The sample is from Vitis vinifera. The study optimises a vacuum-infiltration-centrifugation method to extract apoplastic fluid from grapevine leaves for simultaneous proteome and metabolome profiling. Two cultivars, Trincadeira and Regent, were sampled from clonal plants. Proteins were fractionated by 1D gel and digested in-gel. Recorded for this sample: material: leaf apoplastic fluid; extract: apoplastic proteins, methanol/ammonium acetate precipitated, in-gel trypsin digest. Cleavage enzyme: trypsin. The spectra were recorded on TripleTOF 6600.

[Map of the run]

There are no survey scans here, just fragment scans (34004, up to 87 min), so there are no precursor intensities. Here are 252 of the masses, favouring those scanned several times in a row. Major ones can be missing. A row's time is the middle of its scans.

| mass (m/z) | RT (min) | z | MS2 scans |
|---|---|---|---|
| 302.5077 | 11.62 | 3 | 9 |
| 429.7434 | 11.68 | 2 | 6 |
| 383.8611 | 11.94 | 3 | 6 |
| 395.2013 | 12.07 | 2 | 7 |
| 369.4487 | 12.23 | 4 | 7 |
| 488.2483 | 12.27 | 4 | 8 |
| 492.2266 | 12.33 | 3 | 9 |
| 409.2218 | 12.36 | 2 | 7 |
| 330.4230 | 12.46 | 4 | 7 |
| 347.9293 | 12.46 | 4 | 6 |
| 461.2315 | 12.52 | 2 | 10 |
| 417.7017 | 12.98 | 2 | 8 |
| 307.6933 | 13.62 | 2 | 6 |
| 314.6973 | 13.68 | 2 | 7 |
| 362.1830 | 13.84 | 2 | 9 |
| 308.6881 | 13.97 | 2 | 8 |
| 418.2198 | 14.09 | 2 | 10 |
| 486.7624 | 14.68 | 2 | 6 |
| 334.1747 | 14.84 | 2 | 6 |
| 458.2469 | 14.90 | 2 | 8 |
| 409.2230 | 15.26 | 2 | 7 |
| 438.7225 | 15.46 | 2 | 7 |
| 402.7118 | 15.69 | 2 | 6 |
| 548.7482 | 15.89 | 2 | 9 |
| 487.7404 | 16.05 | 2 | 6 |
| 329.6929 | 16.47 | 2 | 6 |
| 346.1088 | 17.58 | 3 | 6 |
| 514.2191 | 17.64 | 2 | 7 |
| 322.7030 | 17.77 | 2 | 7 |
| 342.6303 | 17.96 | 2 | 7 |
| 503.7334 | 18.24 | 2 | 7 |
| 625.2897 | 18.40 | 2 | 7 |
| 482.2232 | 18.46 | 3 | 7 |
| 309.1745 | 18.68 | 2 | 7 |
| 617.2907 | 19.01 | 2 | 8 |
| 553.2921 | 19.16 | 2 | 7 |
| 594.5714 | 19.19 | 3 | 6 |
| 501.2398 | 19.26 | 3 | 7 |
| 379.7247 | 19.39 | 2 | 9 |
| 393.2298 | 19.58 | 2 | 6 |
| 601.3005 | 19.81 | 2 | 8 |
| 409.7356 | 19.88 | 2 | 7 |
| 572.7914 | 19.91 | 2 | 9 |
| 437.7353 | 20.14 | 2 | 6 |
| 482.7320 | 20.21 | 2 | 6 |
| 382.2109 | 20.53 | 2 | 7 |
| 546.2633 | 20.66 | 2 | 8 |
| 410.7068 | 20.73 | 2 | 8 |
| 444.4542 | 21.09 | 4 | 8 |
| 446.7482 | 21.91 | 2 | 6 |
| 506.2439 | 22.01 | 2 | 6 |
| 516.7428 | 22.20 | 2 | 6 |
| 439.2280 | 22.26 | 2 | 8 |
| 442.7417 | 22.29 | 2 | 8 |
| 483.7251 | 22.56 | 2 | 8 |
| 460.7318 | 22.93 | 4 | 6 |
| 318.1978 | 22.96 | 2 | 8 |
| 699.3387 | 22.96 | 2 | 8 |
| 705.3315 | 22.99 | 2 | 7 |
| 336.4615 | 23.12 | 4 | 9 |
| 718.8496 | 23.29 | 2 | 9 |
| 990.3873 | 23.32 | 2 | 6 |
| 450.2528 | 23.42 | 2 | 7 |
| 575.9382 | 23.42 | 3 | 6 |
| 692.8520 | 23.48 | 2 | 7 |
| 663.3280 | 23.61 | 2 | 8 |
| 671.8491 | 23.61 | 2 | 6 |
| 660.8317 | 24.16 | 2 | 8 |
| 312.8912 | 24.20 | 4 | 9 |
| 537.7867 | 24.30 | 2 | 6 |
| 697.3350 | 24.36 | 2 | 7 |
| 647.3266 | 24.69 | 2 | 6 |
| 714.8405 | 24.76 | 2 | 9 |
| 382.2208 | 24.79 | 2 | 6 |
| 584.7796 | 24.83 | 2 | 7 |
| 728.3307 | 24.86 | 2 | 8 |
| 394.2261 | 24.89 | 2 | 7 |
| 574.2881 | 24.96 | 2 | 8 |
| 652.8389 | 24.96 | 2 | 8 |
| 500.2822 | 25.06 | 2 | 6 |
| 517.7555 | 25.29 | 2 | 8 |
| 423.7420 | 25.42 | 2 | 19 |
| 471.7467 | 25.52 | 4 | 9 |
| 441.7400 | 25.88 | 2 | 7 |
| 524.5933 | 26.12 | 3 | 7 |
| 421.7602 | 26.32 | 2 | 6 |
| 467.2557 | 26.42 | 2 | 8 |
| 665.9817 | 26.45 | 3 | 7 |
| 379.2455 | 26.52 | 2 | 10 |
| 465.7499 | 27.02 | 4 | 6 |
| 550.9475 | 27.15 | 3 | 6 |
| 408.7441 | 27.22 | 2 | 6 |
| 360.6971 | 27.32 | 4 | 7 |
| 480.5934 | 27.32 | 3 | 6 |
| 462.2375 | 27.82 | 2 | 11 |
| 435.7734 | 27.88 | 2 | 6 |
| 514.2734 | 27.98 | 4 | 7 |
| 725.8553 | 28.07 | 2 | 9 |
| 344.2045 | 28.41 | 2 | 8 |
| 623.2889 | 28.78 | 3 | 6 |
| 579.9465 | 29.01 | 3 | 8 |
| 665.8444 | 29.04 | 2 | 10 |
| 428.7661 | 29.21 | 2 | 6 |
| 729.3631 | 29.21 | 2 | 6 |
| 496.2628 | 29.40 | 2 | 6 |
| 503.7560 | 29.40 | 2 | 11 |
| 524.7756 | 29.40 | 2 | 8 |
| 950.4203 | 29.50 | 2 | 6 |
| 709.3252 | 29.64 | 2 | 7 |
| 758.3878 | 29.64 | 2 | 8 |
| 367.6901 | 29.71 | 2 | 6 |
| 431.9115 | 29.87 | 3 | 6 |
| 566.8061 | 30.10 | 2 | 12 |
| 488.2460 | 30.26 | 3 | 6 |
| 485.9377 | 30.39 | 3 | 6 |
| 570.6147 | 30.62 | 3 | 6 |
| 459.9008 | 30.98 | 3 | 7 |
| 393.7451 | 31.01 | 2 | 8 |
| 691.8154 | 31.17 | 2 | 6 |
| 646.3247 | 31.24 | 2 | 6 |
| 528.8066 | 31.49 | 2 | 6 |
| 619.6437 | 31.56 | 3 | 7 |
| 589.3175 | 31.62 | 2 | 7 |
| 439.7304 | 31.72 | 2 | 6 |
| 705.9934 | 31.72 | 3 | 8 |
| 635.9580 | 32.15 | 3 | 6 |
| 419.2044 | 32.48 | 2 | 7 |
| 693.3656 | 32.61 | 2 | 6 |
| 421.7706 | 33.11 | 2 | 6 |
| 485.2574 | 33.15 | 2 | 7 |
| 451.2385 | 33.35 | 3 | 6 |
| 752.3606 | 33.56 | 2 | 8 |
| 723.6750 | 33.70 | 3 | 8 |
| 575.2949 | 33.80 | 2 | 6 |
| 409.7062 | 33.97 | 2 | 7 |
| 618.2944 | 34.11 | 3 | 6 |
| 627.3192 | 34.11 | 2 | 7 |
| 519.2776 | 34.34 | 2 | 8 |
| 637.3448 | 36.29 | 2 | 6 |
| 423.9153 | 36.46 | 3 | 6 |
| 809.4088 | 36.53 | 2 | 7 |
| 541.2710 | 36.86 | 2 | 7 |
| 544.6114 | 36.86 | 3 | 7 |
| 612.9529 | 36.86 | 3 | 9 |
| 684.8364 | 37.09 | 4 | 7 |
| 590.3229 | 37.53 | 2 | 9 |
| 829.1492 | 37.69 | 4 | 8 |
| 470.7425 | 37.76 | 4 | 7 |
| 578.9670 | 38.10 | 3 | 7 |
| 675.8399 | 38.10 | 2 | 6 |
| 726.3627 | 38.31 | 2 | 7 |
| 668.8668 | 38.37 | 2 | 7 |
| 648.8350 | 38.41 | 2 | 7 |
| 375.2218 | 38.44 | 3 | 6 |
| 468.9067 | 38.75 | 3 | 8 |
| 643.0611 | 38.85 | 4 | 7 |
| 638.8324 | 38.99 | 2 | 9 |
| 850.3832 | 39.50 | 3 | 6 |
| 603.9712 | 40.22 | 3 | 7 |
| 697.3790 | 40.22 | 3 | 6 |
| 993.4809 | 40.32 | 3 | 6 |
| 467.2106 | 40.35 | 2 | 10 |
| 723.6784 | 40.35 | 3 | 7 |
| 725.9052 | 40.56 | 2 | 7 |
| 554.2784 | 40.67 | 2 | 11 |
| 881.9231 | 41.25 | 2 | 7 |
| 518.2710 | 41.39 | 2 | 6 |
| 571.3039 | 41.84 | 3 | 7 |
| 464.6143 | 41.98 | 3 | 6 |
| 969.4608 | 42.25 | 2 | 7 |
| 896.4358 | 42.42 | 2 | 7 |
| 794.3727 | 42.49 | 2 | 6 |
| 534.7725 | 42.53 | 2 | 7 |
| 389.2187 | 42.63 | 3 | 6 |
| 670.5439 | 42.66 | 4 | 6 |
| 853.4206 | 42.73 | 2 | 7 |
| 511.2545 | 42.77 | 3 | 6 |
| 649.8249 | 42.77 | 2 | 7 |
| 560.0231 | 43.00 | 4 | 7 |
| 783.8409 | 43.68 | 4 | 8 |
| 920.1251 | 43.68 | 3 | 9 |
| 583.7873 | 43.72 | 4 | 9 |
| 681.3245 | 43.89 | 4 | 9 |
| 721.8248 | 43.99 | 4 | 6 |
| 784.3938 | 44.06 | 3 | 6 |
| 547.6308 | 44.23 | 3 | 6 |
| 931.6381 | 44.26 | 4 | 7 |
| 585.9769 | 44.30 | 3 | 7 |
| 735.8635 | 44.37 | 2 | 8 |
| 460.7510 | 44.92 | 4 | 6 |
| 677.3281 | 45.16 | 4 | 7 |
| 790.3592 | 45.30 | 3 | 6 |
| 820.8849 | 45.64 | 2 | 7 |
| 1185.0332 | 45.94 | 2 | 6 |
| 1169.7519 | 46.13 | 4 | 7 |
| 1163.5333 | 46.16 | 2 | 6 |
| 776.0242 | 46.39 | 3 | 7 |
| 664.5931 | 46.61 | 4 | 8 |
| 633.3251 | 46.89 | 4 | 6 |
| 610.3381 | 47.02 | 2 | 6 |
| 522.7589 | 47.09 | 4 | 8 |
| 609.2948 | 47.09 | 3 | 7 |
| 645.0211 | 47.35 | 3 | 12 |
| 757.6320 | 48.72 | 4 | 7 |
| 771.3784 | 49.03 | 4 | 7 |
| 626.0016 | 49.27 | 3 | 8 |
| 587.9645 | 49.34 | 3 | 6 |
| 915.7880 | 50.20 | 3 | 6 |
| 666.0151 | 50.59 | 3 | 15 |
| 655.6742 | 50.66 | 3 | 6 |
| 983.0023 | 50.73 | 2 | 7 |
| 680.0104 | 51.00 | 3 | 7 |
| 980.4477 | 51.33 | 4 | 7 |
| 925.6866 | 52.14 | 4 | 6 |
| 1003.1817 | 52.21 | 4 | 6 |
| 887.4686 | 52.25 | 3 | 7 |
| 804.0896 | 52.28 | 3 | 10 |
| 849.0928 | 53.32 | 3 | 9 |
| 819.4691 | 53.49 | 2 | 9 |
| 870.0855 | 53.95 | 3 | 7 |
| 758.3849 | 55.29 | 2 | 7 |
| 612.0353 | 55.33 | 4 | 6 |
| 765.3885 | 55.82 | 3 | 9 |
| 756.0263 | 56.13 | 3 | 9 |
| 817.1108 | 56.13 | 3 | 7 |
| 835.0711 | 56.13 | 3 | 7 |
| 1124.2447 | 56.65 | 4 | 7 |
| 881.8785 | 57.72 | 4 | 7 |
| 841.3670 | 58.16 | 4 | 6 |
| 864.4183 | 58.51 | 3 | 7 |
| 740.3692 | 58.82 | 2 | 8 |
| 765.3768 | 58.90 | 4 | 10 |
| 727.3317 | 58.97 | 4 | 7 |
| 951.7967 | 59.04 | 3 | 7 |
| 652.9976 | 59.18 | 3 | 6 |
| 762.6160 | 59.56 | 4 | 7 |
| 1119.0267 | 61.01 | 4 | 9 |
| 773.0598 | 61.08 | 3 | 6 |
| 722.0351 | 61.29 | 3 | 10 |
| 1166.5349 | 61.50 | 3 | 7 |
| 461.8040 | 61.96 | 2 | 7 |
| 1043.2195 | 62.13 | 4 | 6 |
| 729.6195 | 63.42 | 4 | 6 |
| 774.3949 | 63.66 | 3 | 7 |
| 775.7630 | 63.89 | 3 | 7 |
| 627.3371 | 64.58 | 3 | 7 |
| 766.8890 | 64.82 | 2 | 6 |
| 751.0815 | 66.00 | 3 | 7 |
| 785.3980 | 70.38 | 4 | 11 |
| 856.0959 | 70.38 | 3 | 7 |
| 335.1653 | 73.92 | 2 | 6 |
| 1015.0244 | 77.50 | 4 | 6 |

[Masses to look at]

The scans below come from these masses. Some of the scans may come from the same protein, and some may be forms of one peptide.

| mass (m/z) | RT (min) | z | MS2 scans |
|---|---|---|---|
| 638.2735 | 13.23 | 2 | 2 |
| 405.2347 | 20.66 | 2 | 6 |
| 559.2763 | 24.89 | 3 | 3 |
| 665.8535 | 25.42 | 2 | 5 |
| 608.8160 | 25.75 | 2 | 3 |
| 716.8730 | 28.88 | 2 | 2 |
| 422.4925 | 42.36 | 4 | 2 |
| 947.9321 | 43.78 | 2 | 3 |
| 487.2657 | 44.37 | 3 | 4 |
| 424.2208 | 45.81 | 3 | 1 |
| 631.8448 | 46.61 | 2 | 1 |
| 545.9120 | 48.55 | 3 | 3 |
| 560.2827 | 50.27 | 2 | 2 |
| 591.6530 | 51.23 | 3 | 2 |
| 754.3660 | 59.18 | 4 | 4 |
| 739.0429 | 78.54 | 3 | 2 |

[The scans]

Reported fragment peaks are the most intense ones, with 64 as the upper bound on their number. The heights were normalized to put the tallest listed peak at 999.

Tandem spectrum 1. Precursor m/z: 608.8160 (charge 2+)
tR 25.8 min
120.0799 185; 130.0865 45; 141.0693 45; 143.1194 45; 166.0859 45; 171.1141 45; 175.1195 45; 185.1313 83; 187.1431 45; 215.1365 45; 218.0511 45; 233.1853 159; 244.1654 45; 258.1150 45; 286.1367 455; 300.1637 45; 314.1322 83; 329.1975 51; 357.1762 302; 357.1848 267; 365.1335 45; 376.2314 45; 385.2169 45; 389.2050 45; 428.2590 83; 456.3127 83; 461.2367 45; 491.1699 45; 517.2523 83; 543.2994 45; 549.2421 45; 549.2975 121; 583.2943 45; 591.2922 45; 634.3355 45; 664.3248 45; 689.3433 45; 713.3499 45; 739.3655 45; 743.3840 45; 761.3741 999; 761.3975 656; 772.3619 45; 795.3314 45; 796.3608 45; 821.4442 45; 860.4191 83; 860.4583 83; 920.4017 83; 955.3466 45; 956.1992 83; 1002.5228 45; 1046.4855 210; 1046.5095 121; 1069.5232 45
Peptide call: AVDAVPDSSLSR
Confidence: almost certain
Next best: none close
Source protein: pectinesterase (VIT_08s0007g04480, F6HKE8)
Fragment matches:
120.0799 185 [n/a]; 130.0865 45 [n/a]; 141.0693 45 [n/a]; 143.1194 45 [a2]; 166.0859 45 [n/a]; 171.1141 45 [b2]; 175.1195 45 [y1]; 185.1313 83 [n/a]; 187.1431 45 [n/a]; 215.1365 45 [n/a]; 218.0511 45 [n/a]; 233.1853 159 [n/a]; 244.1654 45 [n/a]; 258.1150 45 [n/a]; 286.1367 455 [b3]; 300.1637 45 [n/a]; 314.1322 83 [n/a]; 329.1975 51 [n/a]; 357.1762 302 [b4]; 357.1848 267 [n/a]; 365.1335 45 [n/a]; 376.2314 45 [n/a]; 385.2169 45 [n/a]; 389.2050 45 [n/a]; 428.2590 83 [n/a]; 456.3127 83 [n/a]; 461.2367 45 [n/a]; 491.1699 45 [n/a]; 517.2523 83 [n/a]; 543.2994 45 [n/a]; 549.2421 45 [n/a]; 549.2975 121 [y5]; 583.2943 45 [n/a]; 591.2922 45 [n/a]; 634.3355 45 [n/a]; 664.3248 45 [y6]; 689.3433 45 [n/a]; 713.3499 45 [n/a]; 739.3655 45 [n/a]; 743.3840 45 [y7-H2O]; 761.3741 999 [y7]; 761.3975 656 [n/a]; 772.3619 45 [n/a]; 795.3314 45 [n/a]; 796.3608 45 [n/a]; 821.4442 45 [n/a]; 860.4191 83 [n/a]; 860.4583 83 [y8]; 920.4017 83 [n/a]; 955.3466 45 [n/a]; 956.1992 83 [n/a]; 1002.5228 45 [n/a]; 1046.4855 210 [n/a]; 1046.5095 121 [y10]; 1069.5232 45 [n/a]

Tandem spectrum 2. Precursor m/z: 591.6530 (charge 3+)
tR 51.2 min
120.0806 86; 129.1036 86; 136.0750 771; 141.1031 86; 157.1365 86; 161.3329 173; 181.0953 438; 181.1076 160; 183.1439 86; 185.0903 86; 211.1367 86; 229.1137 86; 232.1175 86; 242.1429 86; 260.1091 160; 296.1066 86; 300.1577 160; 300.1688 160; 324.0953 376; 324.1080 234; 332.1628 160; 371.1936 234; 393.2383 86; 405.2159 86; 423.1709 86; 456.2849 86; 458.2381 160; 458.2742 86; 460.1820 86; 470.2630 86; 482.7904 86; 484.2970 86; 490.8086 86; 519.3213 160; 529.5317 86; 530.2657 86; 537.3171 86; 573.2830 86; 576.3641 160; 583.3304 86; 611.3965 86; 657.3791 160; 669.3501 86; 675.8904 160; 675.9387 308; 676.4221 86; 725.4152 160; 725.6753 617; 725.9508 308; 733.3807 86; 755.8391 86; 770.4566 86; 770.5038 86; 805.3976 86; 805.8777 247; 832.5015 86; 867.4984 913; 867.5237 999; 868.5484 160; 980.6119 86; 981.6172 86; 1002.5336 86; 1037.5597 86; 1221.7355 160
Peptide call: YC(+57.02)VEALGLPLKAPWR
Confidence: almost certain
Next best: none close
Source protein: Carboxypeptidase (SCP26_1, A0A438CTC5)
Fragment matches:
120.0806 86 [n/a]; 129.1036 86 [n/a]; 136.0750 771 [imm Y]; 141.1031 86 [n/a]; 157.1365 86 [n/a]; 161.3329 173 [n/a]; 181.0953 438 [n/a]; 181.1076 160 [y2²⁺]; 183.1439 86 [n/a]; 185.0903 86 [n/a]; 211.1367 86 [n/a]; 229.1137 86 [n/a]; 232.1175 86 [n/a]; 242.1429 86 [n/a]; 260.1091 160 [n/a]; 296.1066 86 [a2]; 300.1577 160 [internal VEA]; 300.1688 160 [n/a]; 324.0953 376 [b2]; 324.1080 234 [n/a]; 332.1628 160 [n/a]; 371.1936 234 [internal EALG]; 393.2383 86 [n/a]; 405.2159 86 [n/a]; 423.1709 86 [b3]; 456.2849 86 [n/a]; 458.2381 160 [y3]; 458.2742 86 [n/a]; 460.1820 86 [internal C(+57.02)VEA]; 470.2630 86 [n/a]; 482.7904 86 [n/a]; 484.2970 86 [n/a]; 490.8086 86 [y8²⁺]; 519.3213 160 [y9²⁺]; 529.5317 86 [n/a]; 530.2657 86 [n/a]; 537.3171 86 [n/a]; 573.2830 86 [n/a]; 576.3641 160 [n/a]; 583.3304 86 [n/a]; 611.3965 86 [y11²⁺]; 657.3791 160 [y5]; 669.3501 86 [n/a]; 675.8904 160 [y12²⁺]; 675.9387 308 [n/a]; 676.4221 86 [n/a]; 725.4152 160 [y13²⁺]; 725.6753 617 [n/a]; 725.9508 308 [n/a]; 733.3807 86 [n/a]; 755.8391 86 [n/a]; 770.4566 86 [y6]; 770.5038 86 [n/a]; 805.3976 86 [n/a]; 805.8777 247 [n/a]; 832.5015 86 [n/a]; 867.4984 913 [n/a]; 867.5237 999 [y7]; 868.5484 160 [n/a]; 980.6119 86 [y8]; 981.6172 86 [y8 isotope]; 1002.5336 86 [n/a]; 1037.5597 86 [n/a]; 1221.7355 160 [y11]

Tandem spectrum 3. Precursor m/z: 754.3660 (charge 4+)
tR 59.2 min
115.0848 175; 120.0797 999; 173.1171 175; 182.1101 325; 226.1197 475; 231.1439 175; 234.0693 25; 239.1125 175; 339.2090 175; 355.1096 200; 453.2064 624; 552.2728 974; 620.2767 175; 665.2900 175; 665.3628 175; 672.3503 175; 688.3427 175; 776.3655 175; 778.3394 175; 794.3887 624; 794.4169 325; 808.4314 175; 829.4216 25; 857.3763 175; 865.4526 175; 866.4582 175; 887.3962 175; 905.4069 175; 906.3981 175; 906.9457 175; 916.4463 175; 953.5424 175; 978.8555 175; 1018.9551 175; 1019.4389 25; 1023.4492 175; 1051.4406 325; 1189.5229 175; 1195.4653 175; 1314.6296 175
Peptide call: THDFFISGESYAGHYVPQLAELVYDR
Confidence: highly likely
Next best: none close
Source protein: Carboxypeptidase (SCP26_1, A0A438CTC5)
Fragment matches:
115.0848 175 [n/a]; 120.0797 999 [imm F]; 173.1171 175 [n/a]; 182.1101 325 [n/a]; 226.1197 475 [internal PQ]; 231.1439 175 [n/a]; 234.0693 25 [n/a]; 239.1125 175 [b2]; 339.2090 175 [n/a]; 355.1096 200 [n/a]; 453.2064 624 [y3]; 552.2728 974 [y4]; 620.2767 175 [n/a]; 665.2900 175 [n/a]; 665.3628 175 [y5]; 672.3503 175 [n/a]; 688.3427 175 [n/a]; 776.3655 175 [n/a]; 778.3394 175 [n/a]; 794.3887 624 [y6]; 794.4169 325 [n/a]; 808.4314 175 [n/a]; 829.4216 25 [n/a]; 857.3763 175 [n/a]; 865.4526 175 [y7]; 866.4582 175 [y7 isotope]; 887.3962 175 [b8-H2O]; 905.4069 175 [b8]; 906.3981 175 [b16²⁺]; 906.9457 175 [n/a]; 916.4463 175 [n/a]; 953.5424 175 [n/a]; 978.8555 175 [n/a]; 1018.9551 175 [b18²⁺]; 1019.4389 25 [n/a]; 1023.4492 175 [n/a]; 1051.4406 325 [n/a]; 1189.5229 175 [n/a]; 1195.4653 175 [n/a]; 1314.6296 175 [n/a]

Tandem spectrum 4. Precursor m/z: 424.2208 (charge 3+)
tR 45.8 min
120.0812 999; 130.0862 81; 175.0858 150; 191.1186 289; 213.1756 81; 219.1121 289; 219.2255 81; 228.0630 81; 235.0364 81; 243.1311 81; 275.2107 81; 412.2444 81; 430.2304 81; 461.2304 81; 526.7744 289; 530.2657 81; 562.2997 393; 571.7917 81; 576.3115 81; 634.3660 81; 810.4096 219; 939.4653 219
Peptide call: FALESFWDKK
Confidence: almost certain
Next best: none close
Source protein: 5-methyltetrahydropteroyltriglutamate--homocysteine S-methyltransferase (VitviT2T_011456, A0ABY9CE73)
Fragment matches:
120.0812 999 [imm F]; 130.0862 81 [y1-NH3]; 175.0858 150 [n/a]; 191.1186 289 [a2]; 213.1756 81 [n/a]; 219.1121 289 [b2]; 219.2255 81 [n/a]; 228.0630 81 [n/a]; 235.0364 81 [n/a]; 243.1311 81 [internal LE]; 275.2107 81 [y2]; 412.2444 81 [n/a]; 430.2304 81 [n/a]; 461.2304 81 [b4]; 526.7744 289 [y8²⁺]; 530.2657 81 [b5-H2O]; 562.2997 393 [y9²⁺]; 571.7917 81 [n/a]; 576.3115 81 [y4]; 634.3660 81 [n/a]; 810.4096 219 [y6]; 939.4653 219 [y7]

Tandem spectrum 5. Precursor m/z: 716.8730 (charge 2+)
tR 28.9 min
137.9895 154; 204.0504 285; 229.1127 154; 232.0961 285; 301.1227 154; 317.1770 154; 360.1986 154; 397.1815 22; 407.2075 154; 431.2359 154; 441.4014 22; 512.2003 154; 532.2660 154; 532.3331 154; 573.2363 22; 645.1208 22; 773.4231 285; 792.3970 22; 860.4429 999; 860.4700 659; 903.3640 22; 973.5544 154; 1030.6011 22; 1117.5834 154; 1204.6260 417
Peptide call: EVSSGISGAITAQGR
Confidence: almost certain
Next best: none close
Source protein: pectinesterase (VIT_08s0007g04480, F6HKE8)
Fragment matches:
137.9895 154 [n/a]; 204.0504 285 [n/a]; 229.1127 154 [b2]; 232.0961 285 [internal SSG]; 301.1227 154 [n/a]; 317.1770 154 [n/a]; 360.1986 154 [y3]; 397.1815 22 [n/a]; 407.2075 154 [n/a]; 431.2359 154 [y4]; 441.4014 22 [n/a]; 512.2003 154 [n/a]; 532.2660 154 [y5]; 532.3331 154 [n/a]; 573.2363 22 [n/a]; 645.1208 22 [n/a]; 773.4231 285 [y8]; 792.3970 22 [n/a]; 860.4429 999 [n/a]; 860.4700 659 [y9]; 903.3640 22 [n/a]; 973.5544 154 [y10]; 1030.6011 22 [y11]; 1117.5834 154 [y12]; 1204.6260 417 [y13]

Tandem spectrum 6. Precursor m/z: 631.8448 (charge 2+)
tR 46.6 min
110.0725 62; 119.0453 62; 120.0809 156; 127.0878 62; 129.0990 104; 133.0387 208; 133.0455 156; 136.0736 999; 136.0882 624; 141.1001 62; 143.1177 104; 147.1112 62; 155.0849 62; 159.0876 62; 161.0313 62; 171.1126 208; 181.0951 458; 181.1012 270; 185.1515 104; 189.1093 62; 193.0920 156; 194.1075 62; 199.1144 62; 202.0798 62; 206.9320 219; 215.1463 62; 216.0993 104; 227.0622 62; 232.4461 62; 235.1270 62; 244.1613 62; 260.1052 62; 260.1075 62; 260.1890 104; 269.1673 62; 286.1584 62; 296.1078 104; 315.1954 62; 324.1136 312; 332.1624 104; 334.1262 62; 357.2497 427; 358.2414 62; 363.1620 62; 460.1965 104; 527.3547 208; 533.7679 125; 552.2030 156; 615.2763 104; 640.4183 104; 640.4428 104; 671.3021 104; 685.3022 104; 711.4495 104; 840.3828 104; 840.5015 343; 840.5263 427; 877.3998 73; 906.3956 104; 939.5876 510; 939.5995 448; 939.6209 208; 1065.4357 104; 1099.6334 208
Peptide call: YC(+57.02)VEALGLPLK
Confidence: almost certain
Next best: none close
Source protein: Carboxypeptidase (SCP26_1, A0A438CTC5)
Fragment matches:
110.0725 62 [n/a]; 119.0453 62 [n/a]; 120.0809 156 [n/a]; 127.0878 62 [n/a]; 129.0990 104 [y1-H2O]; 133.0387 208 [n/a]; 133.0455 156 [imm C(cam)]; 136.0736 999 [imm Y]; 136.0882 624 [n/a]; 141.1001 62 [n/a]; 143.1177 104 [n/a]; 147.1112 62 [y1]; 155.0849 62 [n/a]; 159.0876 62 [n/a]; 161.0313 62 [n/a]; 171.1126 208 [n/a]; 181.0951 458 [n/a]; 181.1012 270 [n/a]; 185.1515 104 [n/a]; 189.1093 62 [n/a]; 193.0920 156 [n/a]; 194.1075 62 [n/a]; 199.1144 62 [n/a]; 202.0798 62 [n/a]; 206.9320 219 [n/a]; 215.1463 62 [n/a]; 216.0993 104 [n/a]; 227.0622 62 [n/a]; 232.4461 62 [n/a]; 235.1270 62 [n/a]; 244.1613 62 [n/a]; 260.1052 62 [n/a]; 260.1075 62 [n/a]; 260.1890 104 [y2]; 269.1673 62 [n/a]; 286.1584 62 [n/a]; 296.1078 104 [a2]; 315.1954 62 [n/a]; 324.1136 312 [b2]; 332.1624 104 [n/a]; 334.1262 62 [n/a]; 357.2497 427 [y3]; 358.2414 62 [n/a]; 363.1620 62 [n/a]; 460.1965 104 [n/a]; 527.3547 208 [y5]; 533.7679 125 [n/a]; 552.2030 156 [b4]; 615.2763 104 [n/a]; 640.4183 104 [n/a]; 640.4428 104 [y6]; 671.3021 104 [n/a]; 685.3022 104 [n/a]; 711.4495 104 [y7]; 840.3828 104 [n/a]; 840.5015 343 [n/a]; 840.5263 427 [y8]; 877.3998 73 [n/a]; 906.3956 104 [n/a]; 939.5876 510 [y9]; 939.5995 448 [n/a]; 939.6209 208 [n/a]; 1065.4357 104 [n/a]; 1099.6334 208 [y10]

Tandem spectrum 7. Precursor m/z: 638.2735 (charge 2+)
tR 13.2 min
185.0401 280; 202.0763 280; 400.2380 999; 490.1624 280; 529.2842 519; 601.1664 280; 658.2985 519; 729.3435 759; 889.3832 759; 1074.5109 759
Peptide call: SNGQC(+57.02)AEEPQR
Confidence: almost certain
Next best: none close
Source protein: GDSL esterase/lipase (VitviT2T_009939, A0ABY9C8S9)
Fragment matches:
185.0401 280 [n/a]; 202.0763 280 [b2]; 400.2380 999 [y3]; 490.1624 280 [internal C(+57.02)AEE]; 529.2842 519 [y4]; 601.1664 280 [n/a]; 658.2985 519 [y5]; 729.3435 759 [y6]; 889.3832 759 [y7]; 1074.5109 759 [n/a]

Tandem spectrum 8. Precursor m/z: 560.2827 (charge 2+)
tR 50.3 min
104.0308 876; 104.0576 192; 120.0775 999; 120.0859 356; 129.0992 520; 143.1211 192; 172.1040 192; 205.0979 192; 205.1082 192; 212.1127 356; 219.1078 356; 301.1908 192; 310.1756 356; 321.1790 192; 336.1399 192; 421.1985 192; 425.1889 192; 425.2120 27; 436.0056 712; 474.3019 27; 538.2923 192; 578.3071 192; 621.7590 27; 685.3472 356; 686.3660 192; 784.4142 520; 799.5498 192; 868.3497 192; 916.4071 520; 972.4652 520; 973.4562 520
Peptide call: FGMVFIDYK
Confidence: almost certain
Next best: none close
Source protein: Beta-glucosidase 44 (BGLU44_2, A0A438EDM0)
Fragment matches:
104.0308 876 [n/a]; 104.0576 192 [n/a]; 120.0775 999 [a1]; 120.0859 356 [n/a]; 129.0992 520 [y1-H2O]; 143.1211 192 [n/a]; 172.1040 192 [n/a]; 205.0979 192 [b2]; 205.1082 192 [n/a]; 212.1127 356 [n/a]; 219.1078 356 [n/a]; 301.1908 192 [n/a]; 310.1756 356 [y2]; 321.1790 192 [n/a]; 336.1399 192 [b3]; 421.1985 192 [n/a]; 425.1889 192 [n/a]; 425.2120 27 [y3]; 436.0056 712 [n/a]; 474.3019 27 [n/a]; 538.2923 192 [y4]; 578.3071 192 [n/a]; 621.7590 27 [n/a]; 685.3472 356 [y5]; 686.3660 192 [n/a]; 784.4142 520 [y6]; 799.5498 192 [n/a]; 868.3497 192 [n/a]; 916.4071 520 [n/a]; 972.4652 520 [y8]; 973.4562 520 [b8]

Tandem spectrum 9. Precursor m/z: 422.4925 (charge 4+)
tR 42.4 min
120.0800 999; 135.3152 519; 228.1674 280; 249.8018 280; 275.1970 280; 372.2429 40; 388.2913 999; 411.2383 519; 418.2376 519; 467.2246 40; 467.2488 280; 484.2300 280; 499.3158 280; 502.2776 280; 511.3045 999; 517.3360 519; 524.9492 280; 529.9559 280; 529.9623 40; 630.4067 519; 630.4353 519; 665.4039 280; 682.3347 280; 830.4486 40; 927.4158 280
Peptide call: VKYFQDYLIELKK
Confidence: almost certain
Next best: none close
Source protein: Beta-glucosidase 44 (BGLU44_2, A0A438EDM0)
Fragment matches:
120.0800 999 [imm F]; 135.3152 519 [n/a]; 228.1674 280 [b2]; 249.8018 280 [n/a]; 275.1970 280 [y2]; 372.2429 40 [y6²⁺]; 388.2913 999 [y3]; 411.2383 519 [n/a]; 418.2376 519 [prec-NH3⁴⁺]; 467.2246 40 [n/a]; 467.2488 280 [n/a]; 484.2300 280 [n/a]; 499.3158 280 [y4-H2O]; 502.2776 280 [y8-H2O²⁺]; 511.3045 999 [y8²⁺]; 517.3360 519 [y4]; 524.9492 280 [n/a]; 529.9559 280 [n/a]; 529.9623 40 [y12³⁺]; 630.4067 519 [y5]; 630.4353 519 [n/a]; 665.4039 280 [n/a]; 682.3347 280 [n/a]; 830.4486 40 [n/a]; 927.4158 280 [b7-NH3]

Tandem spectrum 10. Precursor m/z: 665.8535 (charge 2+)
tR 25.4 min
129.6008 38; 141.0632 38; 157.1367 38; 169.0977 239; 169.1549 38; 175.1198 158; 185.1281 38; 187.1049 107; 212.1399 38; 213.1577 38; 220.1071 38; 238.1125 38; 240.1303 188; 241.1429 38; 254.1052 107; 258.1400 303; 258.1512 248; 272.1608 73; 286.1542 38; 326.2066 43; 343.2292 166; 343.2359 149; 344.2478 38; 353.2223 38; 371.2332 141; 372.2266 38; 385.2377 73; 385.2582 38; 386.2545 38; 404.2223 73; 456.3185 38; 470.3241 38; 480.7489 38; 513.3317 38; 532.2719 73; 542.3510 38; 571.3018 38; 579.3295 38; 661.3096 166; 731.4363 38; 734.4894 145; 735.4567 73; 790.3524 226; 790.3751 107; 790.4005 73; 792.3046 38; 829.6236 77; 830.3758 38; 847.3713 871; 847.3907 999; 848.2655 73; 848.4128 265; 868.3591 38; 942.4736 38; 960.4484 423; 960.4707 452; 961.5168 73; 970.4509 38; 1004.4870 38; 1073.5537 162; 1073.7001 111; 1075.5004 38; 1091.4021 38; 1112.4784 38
Peptide call: VSALIGEEQTQR
Confidence: almost certain
Next best: none close
Source protein: GDSL esterase/lipase (VitviT2T_009939, A0ABY9C8S9)
Fragment matches:
129.6008 38 [n/a]; 141.0632 38 [n/a]; 157.1367 38 [internal AL-CO]; 169.0977 239 [b2-H2O]; 169.1549 38 [n/a]; 175.1198 158 [y1]; 185.1281 38 [internal AL]; 187.1049 107 [b2]; 212.1399 38 [n/a]; 213.1577 38 [n/a]; 220.1071 38 [n/a]; 238.1125 38 [n/a]; 240.1303 188 [b3-H2O]; 241.1429 38 [n/a]; 254.1052 107 [n/a]; 258.1400 303 [b3]; 258.1512 248 [n/a]; 272.1608 73 [internal SAL]; 286.1542 38 [y2-NH3]; 326.2066 43 [n/a]; 343.2292 166 [n/a]; 343.2359 149 [a4]; 344.2478 38 [n/a]; 353.2223 38 [b4-H2O]; 371.2332 141 [b4]; 372.2266 38 [n/a]; 385.2377 73 [internal SALI]; 385.2582 38 [n/a]; 386.2545 38 [n/a]; 404.2223 73 [y3]; 456.3185 38 [n/a]; 470.3241 38 [n/a]; 480.7489 38 [y8²⁺]; 513.3317 38 [n/a]; 532.2719 73 [y4]; 542.3510 38 [n/a]; 571.3018 38 [n/a]; 579.3295 38 [n/a]; 661.3096 166 [y5]; 731.4363 38 [n/a]; 734.4894 145 [n/a]; 735.4567 73 [n/a]; 790.3524 226 [n/a]; 790.3751 107 [y6]; 790.4005 73 [n/a]; 792.3046 38 [n/a]; 829.6236 77 [n/a]; 830.3758 38 [y7-NH3]; 847.3713 871 [n/a]; 847.3907 999 [y7]; 848.2655 73 [n/a]; 848.4128 265 [n/a]; 868.3591 38 [n/a]; 942.4736 38 [y8-H2O]; 960.4484 423 [n/a]; 960.4707 452 [y8]; 961.5168 73 [n/a]; 970.4509 38 [n/a]; 1004.4870 38 [n/a]; 1073.5537 162 [y9]; 1073.7001 111 [n/a]; 1075.5004 38 [n/a]; 1091.4021 38 [n/a]; 1112.4784 38 [n/a]

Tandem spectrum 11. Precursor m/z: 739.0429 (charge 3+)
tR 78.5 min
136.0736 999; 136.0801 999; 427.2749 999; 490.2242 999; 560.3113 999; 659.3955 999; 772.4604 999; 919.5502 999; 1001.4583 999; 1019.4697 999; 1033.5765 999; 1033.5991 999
Peptide call: LTDGFVAEDAYNFLVNWLK
Confidence: highly likely
Next best: none close
Source protein: Carboxypeptidase (SCP26_1, A0A438CTC5)
Fragment matches:
136.0736 999 [imm Y]; 136.0801 999 [n/a]; 427.2749 999 [n/a]; 490.2242 999 [n/a]; 560.3113 999 [y4]; 659.3955 999 [y5]; 772.4604 999 [y6]; 919.5502 999 [y7]; 1001.4583 999 [b10-H2O]; 1019.4697 999 [b10]; 1033.5765 999 [y8]; 1033.5991 999 [n/a]

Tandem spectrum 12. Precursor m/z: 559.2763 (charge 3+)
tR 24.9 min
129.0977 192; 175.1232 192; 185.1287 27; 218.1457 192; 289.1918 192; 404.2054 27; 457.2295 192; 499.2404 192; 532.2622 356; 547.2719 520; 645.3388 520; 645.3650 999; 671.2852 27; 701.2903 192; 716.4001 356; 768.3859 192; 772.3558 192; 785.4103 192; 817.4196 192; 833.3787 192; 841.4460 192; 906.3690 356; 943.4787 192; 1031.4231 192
Peptide call: no confident match

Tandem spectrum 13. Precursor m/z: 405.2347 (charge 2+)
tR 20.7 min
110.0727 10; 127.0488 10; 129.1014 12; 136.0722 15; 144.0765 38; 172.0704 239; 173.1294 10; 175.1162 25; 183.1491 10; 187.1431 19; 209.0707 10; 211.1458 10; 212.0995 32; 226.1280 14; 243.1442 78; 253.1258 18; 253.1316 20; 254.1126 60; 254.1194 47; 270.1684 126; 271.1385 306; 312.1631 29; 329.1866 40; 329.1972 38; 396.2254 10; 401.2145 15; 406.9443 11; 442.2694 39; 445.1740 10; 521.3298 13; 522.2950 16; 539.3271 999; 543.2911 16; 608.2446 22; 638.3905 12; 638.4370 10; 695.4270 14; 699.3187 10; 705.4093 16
Peptide call: NGVPIGPR
Confidence: almost certain
Next best: none close
Source protein: Beta-glucosidase 44 (BGLU44_2, A0A438EDM0)
Fragment matches:
110.0727 10 [n/a]; 127.0488 10 [n/a]; 129.1014 12 [n/a]; 136.0722 15 [n/a]; 144.0765 38 [a2]; 172.0704 239 [b2]; 173.1294 10 [n/a]; 175.1162 25 [y1]; 183.1491 10 [internal PI-CO]; 187.1431 19 [n/a]; 209.0707 10 [n/a]; 211.1458 10 [internal PI]; 212.0995 32 [n/a]; 226.1280 14 [n/a]; 243.1442 78 [a3]; 253.1258 18 [n/a]; 253.1316 20 [b3-H2O]; 254.1126 60 [b3-NH3]; 254.1194 47 [n/a]; 270.1684 126 [y5²⁺]; 271.1385 306 [b3]; 312.1631 29 [y3-NH3]; 329.1866 40 [n/a]; 329.1972 38 [y3]; 396.2254 10 [prec-H2O²⁺]; 401.2145 15 [n/a]; 406.9443 11 [n/a]; 442.2694 39 [y4]; 445.1740 10 [n/a]; 521.3298 13 [n/a]; 522.2950 16 [y5-NH3]; 539.3271 999 [y5]; 543.2911 16 [n/a]; 608.2446 22 [n/a]; 638.3905 12 [y6]; 638.4370 10 [n/a]; 695.4270 14 [y7]; 699.3187 10 [n/a]; 705.4093 16 [n/a]

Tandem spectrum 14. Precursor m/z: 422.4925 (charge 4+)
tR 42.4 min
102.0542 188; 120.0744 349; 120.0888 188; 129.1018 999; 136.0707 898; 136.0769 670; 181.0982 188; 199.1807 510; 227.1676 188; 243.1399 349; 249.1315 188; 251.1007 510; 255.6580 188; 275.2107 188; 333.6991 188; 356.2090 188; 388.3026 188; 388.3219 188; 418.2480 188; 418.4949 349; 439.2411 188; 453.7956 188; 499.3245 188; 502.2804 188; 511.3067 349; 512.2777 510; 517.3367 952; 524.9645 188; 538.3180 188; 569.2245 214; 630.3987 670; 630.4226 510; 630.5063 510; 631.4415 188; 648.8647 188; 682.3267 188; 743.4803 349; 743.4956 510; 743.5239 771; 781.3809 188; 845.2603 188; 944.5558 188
Peptide call: VKYFQDYLIELKK
Confidence: almost certain
Next best: none close
Source protein: Beta-glucosidase 44 (BGLU44_2, A0A438EDM0)
Fragment matches:
102.0542 188 [imm E]; 120.0744 349 [n/a]; 120.0888 188 [n/a]; 129.1018 999 [y1-H2O]; 136.0707 898 [n/a]; 136.0769 670 [imm Y]; 181.0982 188 [n/a]; 199.1807 510 [n/a]; 227.1676 188 [n/a]; 243.1399 349 [n/a]; 249.1315 188 [n/a]; 251.1007 510 [n/a]; 255.6580 188 [n/a]; 275.2107 188 [y2]; 333.6991 188 [b5²⁺]; 356.2090 188 [n/a]; 388.3026 188 [y3]; 388.3219 188 [n/a]; 418.2480 188 [prec-NH3⁴⁺]; 418.4949 349 [prec-NH3⁴⁺ isotope]; 439.2411 188 [internal KYF]; 453.7956 188 [y7²⁺]; 499.3245 188 [y4-H2O]; 502.2804 188 [y8-H2O²⁺]; 511.3067 349 [y8²⁺]; 512.2777 510 [n/a]; 517.3367 952 [y4]; 524.9645 188 [n/a]; 538.3180 188 [b4]; 569.2245 214 [n/a]; 630.3987 670 [n/a]; 630.4226 510 [y5]; 630.5063 510 [n/a]; 631.4415 188 [n/a]; 648.8647 188 [y10²⁺]; 682.3267 188 [n/a]; 743.4803 349 [n/a]; 743.4956 510 [y6]; 743.5239 771 [n/a]; 781.3809 188 [b6]; 845.2603 188 [n/a]; 944.5558 188 [n/a]

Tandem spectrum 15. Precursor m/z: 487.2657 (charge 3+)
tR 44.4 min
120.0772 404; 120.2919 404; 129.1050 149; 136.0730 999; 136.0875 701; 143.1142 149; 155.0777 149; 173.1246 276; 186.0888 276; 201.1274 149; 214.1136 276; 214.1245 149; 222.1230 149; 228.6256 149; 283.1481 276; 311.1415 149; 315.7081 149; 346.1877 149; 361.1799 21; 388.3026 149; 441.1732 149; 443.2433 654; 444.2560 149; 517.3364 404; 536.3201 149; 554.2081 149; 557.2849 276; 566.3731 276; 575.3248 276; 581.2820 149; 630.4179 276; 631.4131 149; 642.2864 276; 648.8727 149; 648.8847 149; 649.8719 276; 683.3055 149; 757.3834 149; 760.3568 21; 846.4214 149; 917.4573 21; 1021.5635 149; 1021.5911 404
Against scan 14, the neutral mass is about 227.17 Da lighter. Recurring here: that scan's y3, y4, y5 and y10²⁺. Moved by the same mass: that scan's b6 to 554.2081 (b4 here).
Peptide call: YFQDYLIELKK
Confidence: almost certain
Next best: none close
Source protein: Beta-glucosidase 44 (BGLU44_2, A0A438EDM0)
Fragment matches:
120.0772 404 [n/a]; 120.2919 404 [n/a]; 129.1050 149 [y1-H2O]; 136.0730 999 [imm Y]; 136.0875 701 [n/a]; 143.1142 149 [n/a]; 155.0777 149 [n/a]; 173.1246 276 [n/a]; 186.0888 276 [n/a]; 201.1274 149 [n/a]; 214.1136 276 [n/a]; 214.1245 149 [n/a]; 222.1230 149 [n/a]; 228.6256 149 [n/a]; 283.1481 276 [a2]; 311.1415 149 [b2]; 315.7081 149 [y5²⁺]; 346.1877 149 [n/a]; 361.1799 21 [n/a]; 388.3026 149 [y3]; 441.1732 149 [n/a]; 443.2433 654 [n/a]; 444.2560 149 [n/a]; 517.3364 404 [y4]; 536.3201 149 [n/a]; 554.2081 149 [b4]; 557.2849 276 [n/a]; 566.3731 276 [n/a]; 575.3248 276 [y9²⁺]; 581.2820 149 [n/a]; 630.4179 276 [y5]; 631.4131 149 [y5 isotope]; 642.2864 276 [n/a]; 648.8727 149 [y10²⁺]; 648.8847 149 [n/a]; 649.8719 276 [n/a]; 683.3055 149 [n/a]; 757.3834 149 [n/a]; 760.3568 21 [n/a]; 846.4214 149 [n/a]; 917.4573 21 [n/a]; 1021.5635 149 [n/a]; 1021.5911 404 [y8]

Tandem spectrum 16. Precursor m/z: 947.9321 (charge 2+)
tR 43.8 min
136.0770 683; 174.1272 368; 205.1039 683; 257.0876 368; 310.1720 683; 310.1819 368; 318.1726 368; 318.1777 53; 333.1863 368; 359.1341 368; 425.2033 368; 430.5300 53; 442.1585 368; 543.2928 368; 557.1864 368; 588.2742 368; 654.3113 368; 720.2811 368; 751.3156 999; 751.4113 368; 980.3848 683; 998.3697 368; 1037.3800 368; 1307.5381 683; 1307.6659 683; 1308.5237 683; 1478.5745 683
Peptide call: GFIVGNPETNDYYDYK
Confidence: almost certain
Next best: none close
Source protein: Carboxypeptidase (SCP26_1, A0A438CTC5)
Fragment matches:
136.0770 683 [imm Y]; 174.1272 368 [n/a]; 205.1039 683 [b2]; 257.0876 368 [n/a]; 310.1720 683 [y2]; 310.1819 368 [n/a]; 318.1726 368 [n/a]; 318.1777 53 [b3]; 333.1863 368 [n/a]; 359.1341 368 [n/a]; 425.2033 368 [y3]; 430.5300 53 [n/a]; 442.1585 368 [internal DYY]; 543.2928 368 [n/a]; 557.1864 368 [internal DYYD]; 588.2742 368 [y4]; 654.3113 368 [n/a]; 720.2811 368 [internal PETNDY]; 751.3156 999 [y5]; 751.4113 368 [n/a]; 980.3848 683 [y7]; 998.3697 368 [n/a]; 1037.3800 368 [n/a]; 1307.5381 683 [b12]; 1307.6659 683 [n/a]; 1308.5237 683 [b12 isotope]; 1478.5745 683 [y12]

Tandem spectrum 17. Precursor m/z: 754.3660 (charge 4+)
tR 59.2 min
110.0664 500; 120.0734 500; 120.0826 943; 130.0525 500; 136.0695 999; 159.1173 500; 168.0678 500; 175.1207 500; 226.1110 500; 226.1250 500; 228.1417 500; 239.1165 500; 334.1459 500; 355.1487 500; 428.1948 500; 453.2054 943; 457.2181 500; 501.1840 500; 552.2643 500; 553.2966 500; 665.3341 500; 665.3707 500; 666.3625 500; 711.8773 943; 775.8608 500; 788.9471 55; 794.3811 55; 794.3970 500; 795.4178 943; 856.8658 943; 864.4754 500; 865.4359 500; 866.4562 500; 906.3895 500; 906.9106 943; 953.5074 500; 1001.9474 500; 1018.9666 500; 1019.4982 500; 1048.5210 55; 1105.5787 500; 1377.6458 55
Same precursor as scan 3 and at about the same time. Recurring here: scan 3's b2, b16²⁺, b18²⁺, y3, y4, y5, y6 and y7.
Peptide call: THDFFISGESYAGHYVPQLAELVYDR
Confidence: highly likely
Next best: none close
Source protein: Carboxypeptidase (SCP26_1, A0A438CTC5)
Fragment matches:
110.0664 500 [n/a]; 120.0734 500 [n/a]; 120.0826 943 [imm F]; 130.0525 500 [n/a]; 136.0695 999 [n/a]; 159.1173 500 [n/a]; 168.0678 500 [n/a]; 175.1207 500 [y1]; 226.1110 500 [n/a]; 226.1250 500 [n/a]; 228.1417 500 [n/a]; 239.1165 500 [b2]; 334.1459 500 [n/a]; 355.1487 500 [n/a]; 428.1948 500 [n/a]; 453.2054 943 [y3]; 457.2181 500 [internal GHYV]; 501.1840 500 [n/a]; 552.2643 500 [y4]; 553.2966 500 [n/a]; 665.3341 500 [n/a]; 665.3707 500 [y5]; 666.3625 500 [n/a]; 711.8773 943 [n/a]; 775.8608 500 [n/a]; 788.9471 55 [n/a]; 794.3811 55 [n/a]; 794.3970 500 [y6]; 795.4178 943 [n/a]; 856.8658 943 [b15²⁺]; 864.4754 500 [n/a]; 865.4359 500 [y7]; 866.4562 500 [n/a]; 906.3895 500 [b16²⁺]; 906.9106 943 [n/a]; 953.5074 500 [n/a]; 1001.9474 500 [n/a]; 1018.9666 500 [b18²⁺]; 1019.4982 500 [n/a]; 1048.5210 55 [n/a]; 1105.5787 500 [n/a]; 1377.6458 55 [n/a]

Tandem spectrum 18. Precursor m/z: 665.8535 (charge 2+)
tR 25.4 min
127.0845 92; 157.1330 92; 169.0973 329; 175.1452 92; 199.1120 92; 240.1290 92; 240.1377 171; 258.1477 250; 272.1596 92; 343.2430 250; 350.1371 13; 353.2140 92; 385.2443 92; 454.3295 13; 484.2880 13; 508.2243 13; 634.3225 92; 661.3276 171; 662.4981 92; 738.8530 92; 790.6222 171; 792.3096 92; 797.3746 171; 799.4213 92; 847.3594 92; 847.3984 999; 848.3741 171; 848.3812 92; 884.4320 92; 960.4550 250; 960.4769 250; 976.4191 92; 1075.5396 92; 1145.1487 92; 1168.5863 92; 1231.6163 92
Same precursor as scan 10 and at about the same time. Recurring here: scan 10's b3, y7 and y8.
Peptide call: VSALIGEEQTQR
Confidence: almost certain
Next best: none close
Source protein: GDSL esterase/lipase (VitviT2T_009939, A0ABY9C8S9)
Fragment matches:
127.0845 92 [n/a]; 157.1330 92 [n/a]; 169.0973 329 [b2-H2O]; 175.1452 92 [n/a]; 199.1120 92 [n/a]; 240.1290 92 [n/a]; 240.1377 171 [b3-H2O]; 258.1477 250 [b3]; 272.1596 92 [internal SAL]; 343.2430 250 [n/a]; 350.1371 13 [n/a]; 353.2140 92 [b4-H2O]; 385.2443 92 [internal SALI]; 454.3295 13 [n/a]; 484.2880 13 [n/a]; 508.2243 13 [n/a]; 634.3225 92 [n/a]; 661.3276 171 [y5]; 662.4981 92 [n/a]; 738.8530 92 [n/a]; 790.6222 171 [n/a]; 792.3096 92 [n/a]; 797.3746 171 [n/a]; 799.4213 92 [b8]; 847.3594 92 [n/a]; 847.3984 999 [y7]; 848.3741 171 [n/a]; 848.3812 92 [n/a]; 884.4320 92 [n/a]; 960.4550 250 [n/a]; 960.4769 250 [y8]; 976.4191 92 [n/a]; 1075.5396 92 [n/a]; 1145.1487 92 [n/a]; 1168.5863 92 [n/a]; 1231.6163 92 [y11]

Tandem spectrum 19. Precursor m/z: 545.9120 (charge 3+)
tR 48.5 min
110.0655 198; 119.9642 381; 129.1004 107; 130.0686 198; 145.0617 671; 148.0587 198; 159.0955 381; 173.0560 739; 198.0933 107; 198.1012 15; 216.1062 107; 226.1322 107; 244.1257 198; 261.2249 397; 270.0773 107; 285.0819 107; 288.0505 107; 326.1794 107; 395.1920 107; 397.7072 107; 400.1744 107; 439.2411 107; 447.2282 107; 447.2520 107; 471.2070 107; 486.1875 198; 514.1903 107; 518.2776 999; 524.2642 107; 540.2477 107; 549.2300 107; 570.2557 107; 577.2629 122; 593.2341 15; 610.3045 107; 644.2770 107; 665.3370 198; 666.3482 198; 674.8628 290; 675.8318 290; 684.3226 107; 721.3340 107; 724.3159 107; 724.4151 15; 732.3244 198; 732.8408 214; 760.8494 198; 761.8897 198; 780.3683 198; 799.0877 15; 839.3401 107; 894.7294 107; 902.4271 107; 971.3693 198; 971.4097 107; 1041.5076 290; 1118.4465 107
Peptide call: N(+0.98)GDGLHFNDFAWNK
Confidence: almost certain
Next best: none close
Source protein: Carboxypeptidase (SCP26_1, A0A438CTC5)
Fragment matches:
110.0655 198 [n/a]; 119.9642 381 [n/a]; 129.1004 107 [y1-H2O]; 130.0686 198 [n/a]; 145.0617 671 [a2]; 148.0587 198 [n/a]; 159.0955 381 [n/a]; 173.0560 739 [b2]; 198.0933 107 [n/a]; 198.1012 15 [n/a]; 216.1062 107 [n/a]; 226.1322 107 [n/a]; 244.1257 198 [y2-NH3]; 261.2249 397 [n/a]; 270.0773 107 [b3-H2O]; 285.0819 107 [n/a]; 288.0505 107 [n/a]; 326.1794 107 [n/a]; 395.1920 107 [n/a]; 397.7072 107 [n/a]; 400.1744 107 [n/a]; 439.2411 107 [n/a]; 447.2282 107 [y3]; 447.2520 107 [n/a]; 471.2070 107 [n/a]; 486.1875 198 [b9²⁺]; 514.1903 107 [n/a]; 518.2776 999 [y4]; 524.2642 107 [n/a]; 540.2477 107 [prec-NH3³⁺]; 549.2300 107 [n/a]; 570.2557 107 [n/a]; 577.2629 122 [n/a]; 593.2341 15 [n/a]; 610.3045 107 [n/a]; 644.2770 107 [n/a]; 665.3370 198 [y5]; 666.3482 198 [n/a]; 674.8628 290 [n/a]; 675.8318 290 [n/a]; 684.3226 107 [n/a]; 721.3340 107 [n/a]; 724.3159 107 [b7-H2O]; 724.4151 15 [n/a]; 732.3244 198 [y12²⁺]; 732.8408 214 [n/a]; 760.8494 198 [y13²⁺]; 761.8897 198 [n/a]; 780.3683 198 [y6]; 799.0877 15 [n/a]; 839.3401 107 [b8-NH3]; 894.7294 107 [n/a]; 902.4271 107 [n/a]; 971.3693 198 [b9]; 971.4097 107 [n/a]; 1041.5076 290 [y8]; 1118.4465 107 [b10]

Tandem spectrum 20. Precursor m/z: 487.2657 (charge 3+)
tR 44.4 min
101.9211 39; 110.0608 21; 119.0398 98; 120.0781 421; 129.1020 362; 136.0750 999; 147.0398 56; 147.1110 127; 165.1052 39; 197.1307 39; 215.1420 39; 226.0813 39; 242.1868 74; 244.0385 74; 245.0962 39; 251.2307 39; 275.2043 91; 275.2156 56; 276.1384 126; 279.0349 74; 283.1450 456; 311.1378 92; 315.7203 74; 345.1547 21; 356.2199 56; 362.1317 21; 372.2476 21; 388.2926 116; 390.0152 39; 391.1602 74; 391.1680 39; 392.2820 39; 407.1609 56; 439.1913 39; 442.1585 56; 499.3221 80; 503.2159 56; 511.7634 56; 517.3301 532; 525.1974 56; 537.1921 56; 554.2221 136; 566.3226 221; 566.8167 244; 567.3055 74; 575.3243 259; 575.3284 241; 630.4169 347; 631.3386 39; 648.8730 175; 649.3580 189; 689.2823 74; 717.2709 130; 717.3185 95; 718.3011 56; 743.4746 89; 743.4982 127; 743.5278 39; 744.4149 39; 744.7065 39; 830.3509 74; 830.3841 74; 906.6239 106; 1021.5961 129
The same precursor as scan 15 and at about the same time. Recurring here: that scan's b2, b4, y3, y4, y5, y8, y9²⁺ and y10²⁺.
Peptide call: YFQDYLIELKK
Confidence: almost certain
Next best: none close
Source protein: Beta-glucosidase 44 (BGLU44_2, A0A438EDM0)
Fragment matches:
101.9211 39 [n/a]; 110.0608 21 [n/a]; 119.0398 98 [n/a]; 120.0781 421 [imm F]; 129.1020 362 [y1-H2O]; 136.0750 999 [imm Y]; 147.0398 56 [n/a]; 147.1110 127 [y1]; 165.1052 39 [n/a]; 197.1307 39 [n/a]; 215.1420 39 [n/a]; 226.0813 39 [n/a]; 242.1868 74 [internal LK]; 244.0385 74 [n/a]; 245.0962 39 [n/a]; 251.2307 39 [n/a]; 275.2043 91 [y2]; 275.2156 56 [n/a]; 276.1384 126 [internal FQ]; 279.0349 74 [n/a]; 283.1450 456 [a2]; 311.1378 92 [b2]; 315.7203 74 [y5²⁺]; 345.1547 21 [n/a]; 356.2199 56 [internal LIE]; 362.1317 21 [n/a]; 372.2476 21 [y6²⁺]; 388.2926 116 [y3]; 390.0152 39 [n/a]; 391.1602 74 [internal FQD]; 391.1680 39 [n/a]; 392.2820 39 [n/a]; 407.1609 56 [internal QDY]; 439.1913 39 [b3]; 442.1585 56 [n/a]; 499.3221 80 [y4-H2O]; 503.2159 56 [n/a]; 511.7634 56 [n/a]; 517.3301 532 [y4]; 525.1974 56 [n/a]; 537.1921 56 [b4-NH3]; 554.2221 136 [b4]; 566.3226 221 [y9-H2O²⁺]; 566.8167 244 [y9-NH3²⁺]; 567.3055 74 [n/a]; 575.3243 259 [n/a]; 575.3284 241 [y9²⁺]; 630.4169 347 [y5]; 631.3386 39 [n/a]; 648.8730 175 [y10²⁺]; 649.3580 189 [n/a]; 689.2823 74 [a5]; 717.2709 130 [b5]; 717.3185 95 [n/a]; 718.3011 56 [n/a]; 743.4746 89 [n/a]; 743.4982 127 [y6]; 743.5278 39 [n/a]; 744.4149 39 [n/a]; 744.7065 39 [n/a]; 830.3509 74 [n/a]; 830.3841 74 [b6]; 906.6239 106 [n/a]; 1021.5961 129 [y8]

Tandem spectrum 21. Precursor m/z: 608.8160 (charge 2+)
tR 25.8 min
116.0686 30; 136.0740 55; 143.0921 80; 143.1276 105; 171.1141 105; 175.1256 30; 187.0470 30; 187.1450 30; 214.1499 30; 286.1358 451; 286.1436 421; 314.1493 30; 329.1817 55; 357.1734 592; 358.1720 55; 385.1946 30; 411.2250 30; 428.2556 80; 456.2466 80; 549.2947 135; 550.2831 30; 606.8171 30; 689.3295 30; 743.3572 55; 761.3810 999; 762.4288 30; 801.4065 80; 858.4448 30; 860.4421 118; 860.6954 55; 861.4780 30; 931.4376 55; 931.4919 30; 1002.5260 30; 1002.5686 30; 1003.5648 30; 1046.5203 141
Same precursor as scan 1 and at about the same time. Shared peaks include scan 1's b2, b3, b4, y1, y5, y7, y8 and y10.
Peptide call: AVDAVPDSSLSR
Confidence: almost certain
Next best: none close
Source protein: pectinesterase (VIT_08s0007g04480, F6HKE8)
Fragment matches:
116.0686 30 [n/a]; 136.0740 55 [n/a]; 143.0921 80 [n/a]; 143.1276 105 [n/a]; 171.1141 105 [b2]; 175.1256 30 [y1]; 187.0470 30 [n/a]; 187.1450 30 [n/a]; 214.1499 30 [n/a]; 286.1358 451 [n/a]; 286.1436 421 [b3]; 314.1493 30 [n/a]; 329.1817 55 [a4]; 357.1734 592 [b4]; 358.1720 55 [b4 isotope]; 385.1946 30 [n/a]; 411.2250 30 [n/a]; 428.2556 80 [a5]; 456.2466 80 [b5]; 549.2947 135 [y5]; 550.2831 30 [n/a]; 606.8171 30 [n/a]; 689.3295 30 [n/a]; 743.3572 55 [y7-H2O]; 761.3810 999 [y7]; 762.4288 30 [n/a]; 801.4065 80 [n/a]; 858.4448 30 [n/a]; 860.4421 118 [y8]; 860.6954 55 [n/a]; 861.4780 30 [n/a]; 931.4376 55 [n/a]; 931.4919 30 [y9]; 1002.5260 30 [n/a]; 1002.5686 30 [n/a]; 1003.5648 30 [n/a]; 1046.5203 141 [y10]

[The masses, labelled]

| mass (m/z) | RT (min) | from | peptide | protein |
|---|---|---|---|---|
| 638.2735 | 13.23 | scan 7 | SNGQC(+57.02)AEEPQR | GDSL esterase/lipase (A0ABY9C8S9) |
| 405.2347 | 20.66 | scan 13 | NGVPIGPR | Beta-glucosidase 44 (A0A438EDM0) |
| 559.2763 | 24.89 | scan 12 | unknown | - |
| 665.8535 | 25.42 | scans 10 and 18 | VSALIGEEQTQR | GDSL esterase/lipase (A0ABY9C8S9) |
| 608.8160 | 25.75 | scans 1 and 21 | AVDAVPDSSLSR | pectinesterase (F6HKE8) |
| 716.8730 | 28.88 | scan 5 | EVSSGISGAITAQGR | pectinesterase (F6HKE8) |
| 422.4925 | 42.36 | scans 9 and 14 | VKYFQDYLIELKK | Beta-glucosidase 44 (A0A438EDM0) |
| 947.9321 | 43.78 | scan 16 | GFIVGNPETNDYYDYK | Carboxypeptidase (A0A438CTC5) |
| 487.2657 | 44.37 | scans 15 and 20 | YFQDYLIELKK | Beta-glucosidase 44 (A0A438EDM0) |
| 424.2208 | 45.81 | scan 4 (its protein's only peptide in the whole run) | FALESFWDKK | 5-methyltetrahydropteroyltriglutamate--homocysteine S-methyltransferase (A0ABY9CE73) (rests on one peptide) |
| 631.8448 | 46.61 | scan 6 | YC(+57.02)VEALGLPLK | Carboxypeptidase (A0A438CTC5) |
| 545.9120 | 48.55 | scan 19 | N(+0.98)GDGLHFNDFAWNK | Carboxypeptidase (A0A438CTC5) |
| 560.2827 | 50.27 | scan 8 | FGMVFIDYK | Beta-glucosidase 44 (A0A438EDM0) |
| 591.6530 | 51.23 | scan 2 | YC(+57.02)VEALGLPLKAPWR | Carboxypeptidase (A0A438CTC5) |
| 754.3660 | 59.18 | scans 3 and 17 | THDFFISGESYAGHYVPQLAELVYDR | Carboxypeptidase (A0A438CTC5) |
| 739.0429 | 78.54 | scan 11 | LTDGFVAEDAYNFLVNWLK | Carboxypeptidase (A0A438CTC5) |

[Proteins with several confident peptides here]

- Scans 1, 5 and 21: 2 peptides of pectinesterase (VIT_08s0007g04480, F6HKE8). These scans cover residues 121-132 and 279-293 of its 820 residues.
- Scans 2, 3, 6, 11, 16, 17 and 19: 6 peptides of Carboxypeptidase (SCP26_1, A0A438CTC5). These scans cover residues 112-125, 152-170, 177-202, 216-231 and 407-421 of its 476 residues.
- Scans 7, 10 and 18: 2 peptides of GDSL esterase/lipase (VitviT2T_009939, A0ABY9C8S9). These scans cover residues 146-157 and 236-246 of its 367 residues.
- Scans 8, 9, 13, 14, 15 and 20: 4 peptides of Beta-glucosidase 44 (BGLU44_2, A0A438EDM0). These scans cover residues 418-425, 479-491 and 521-529 of its 553 residues.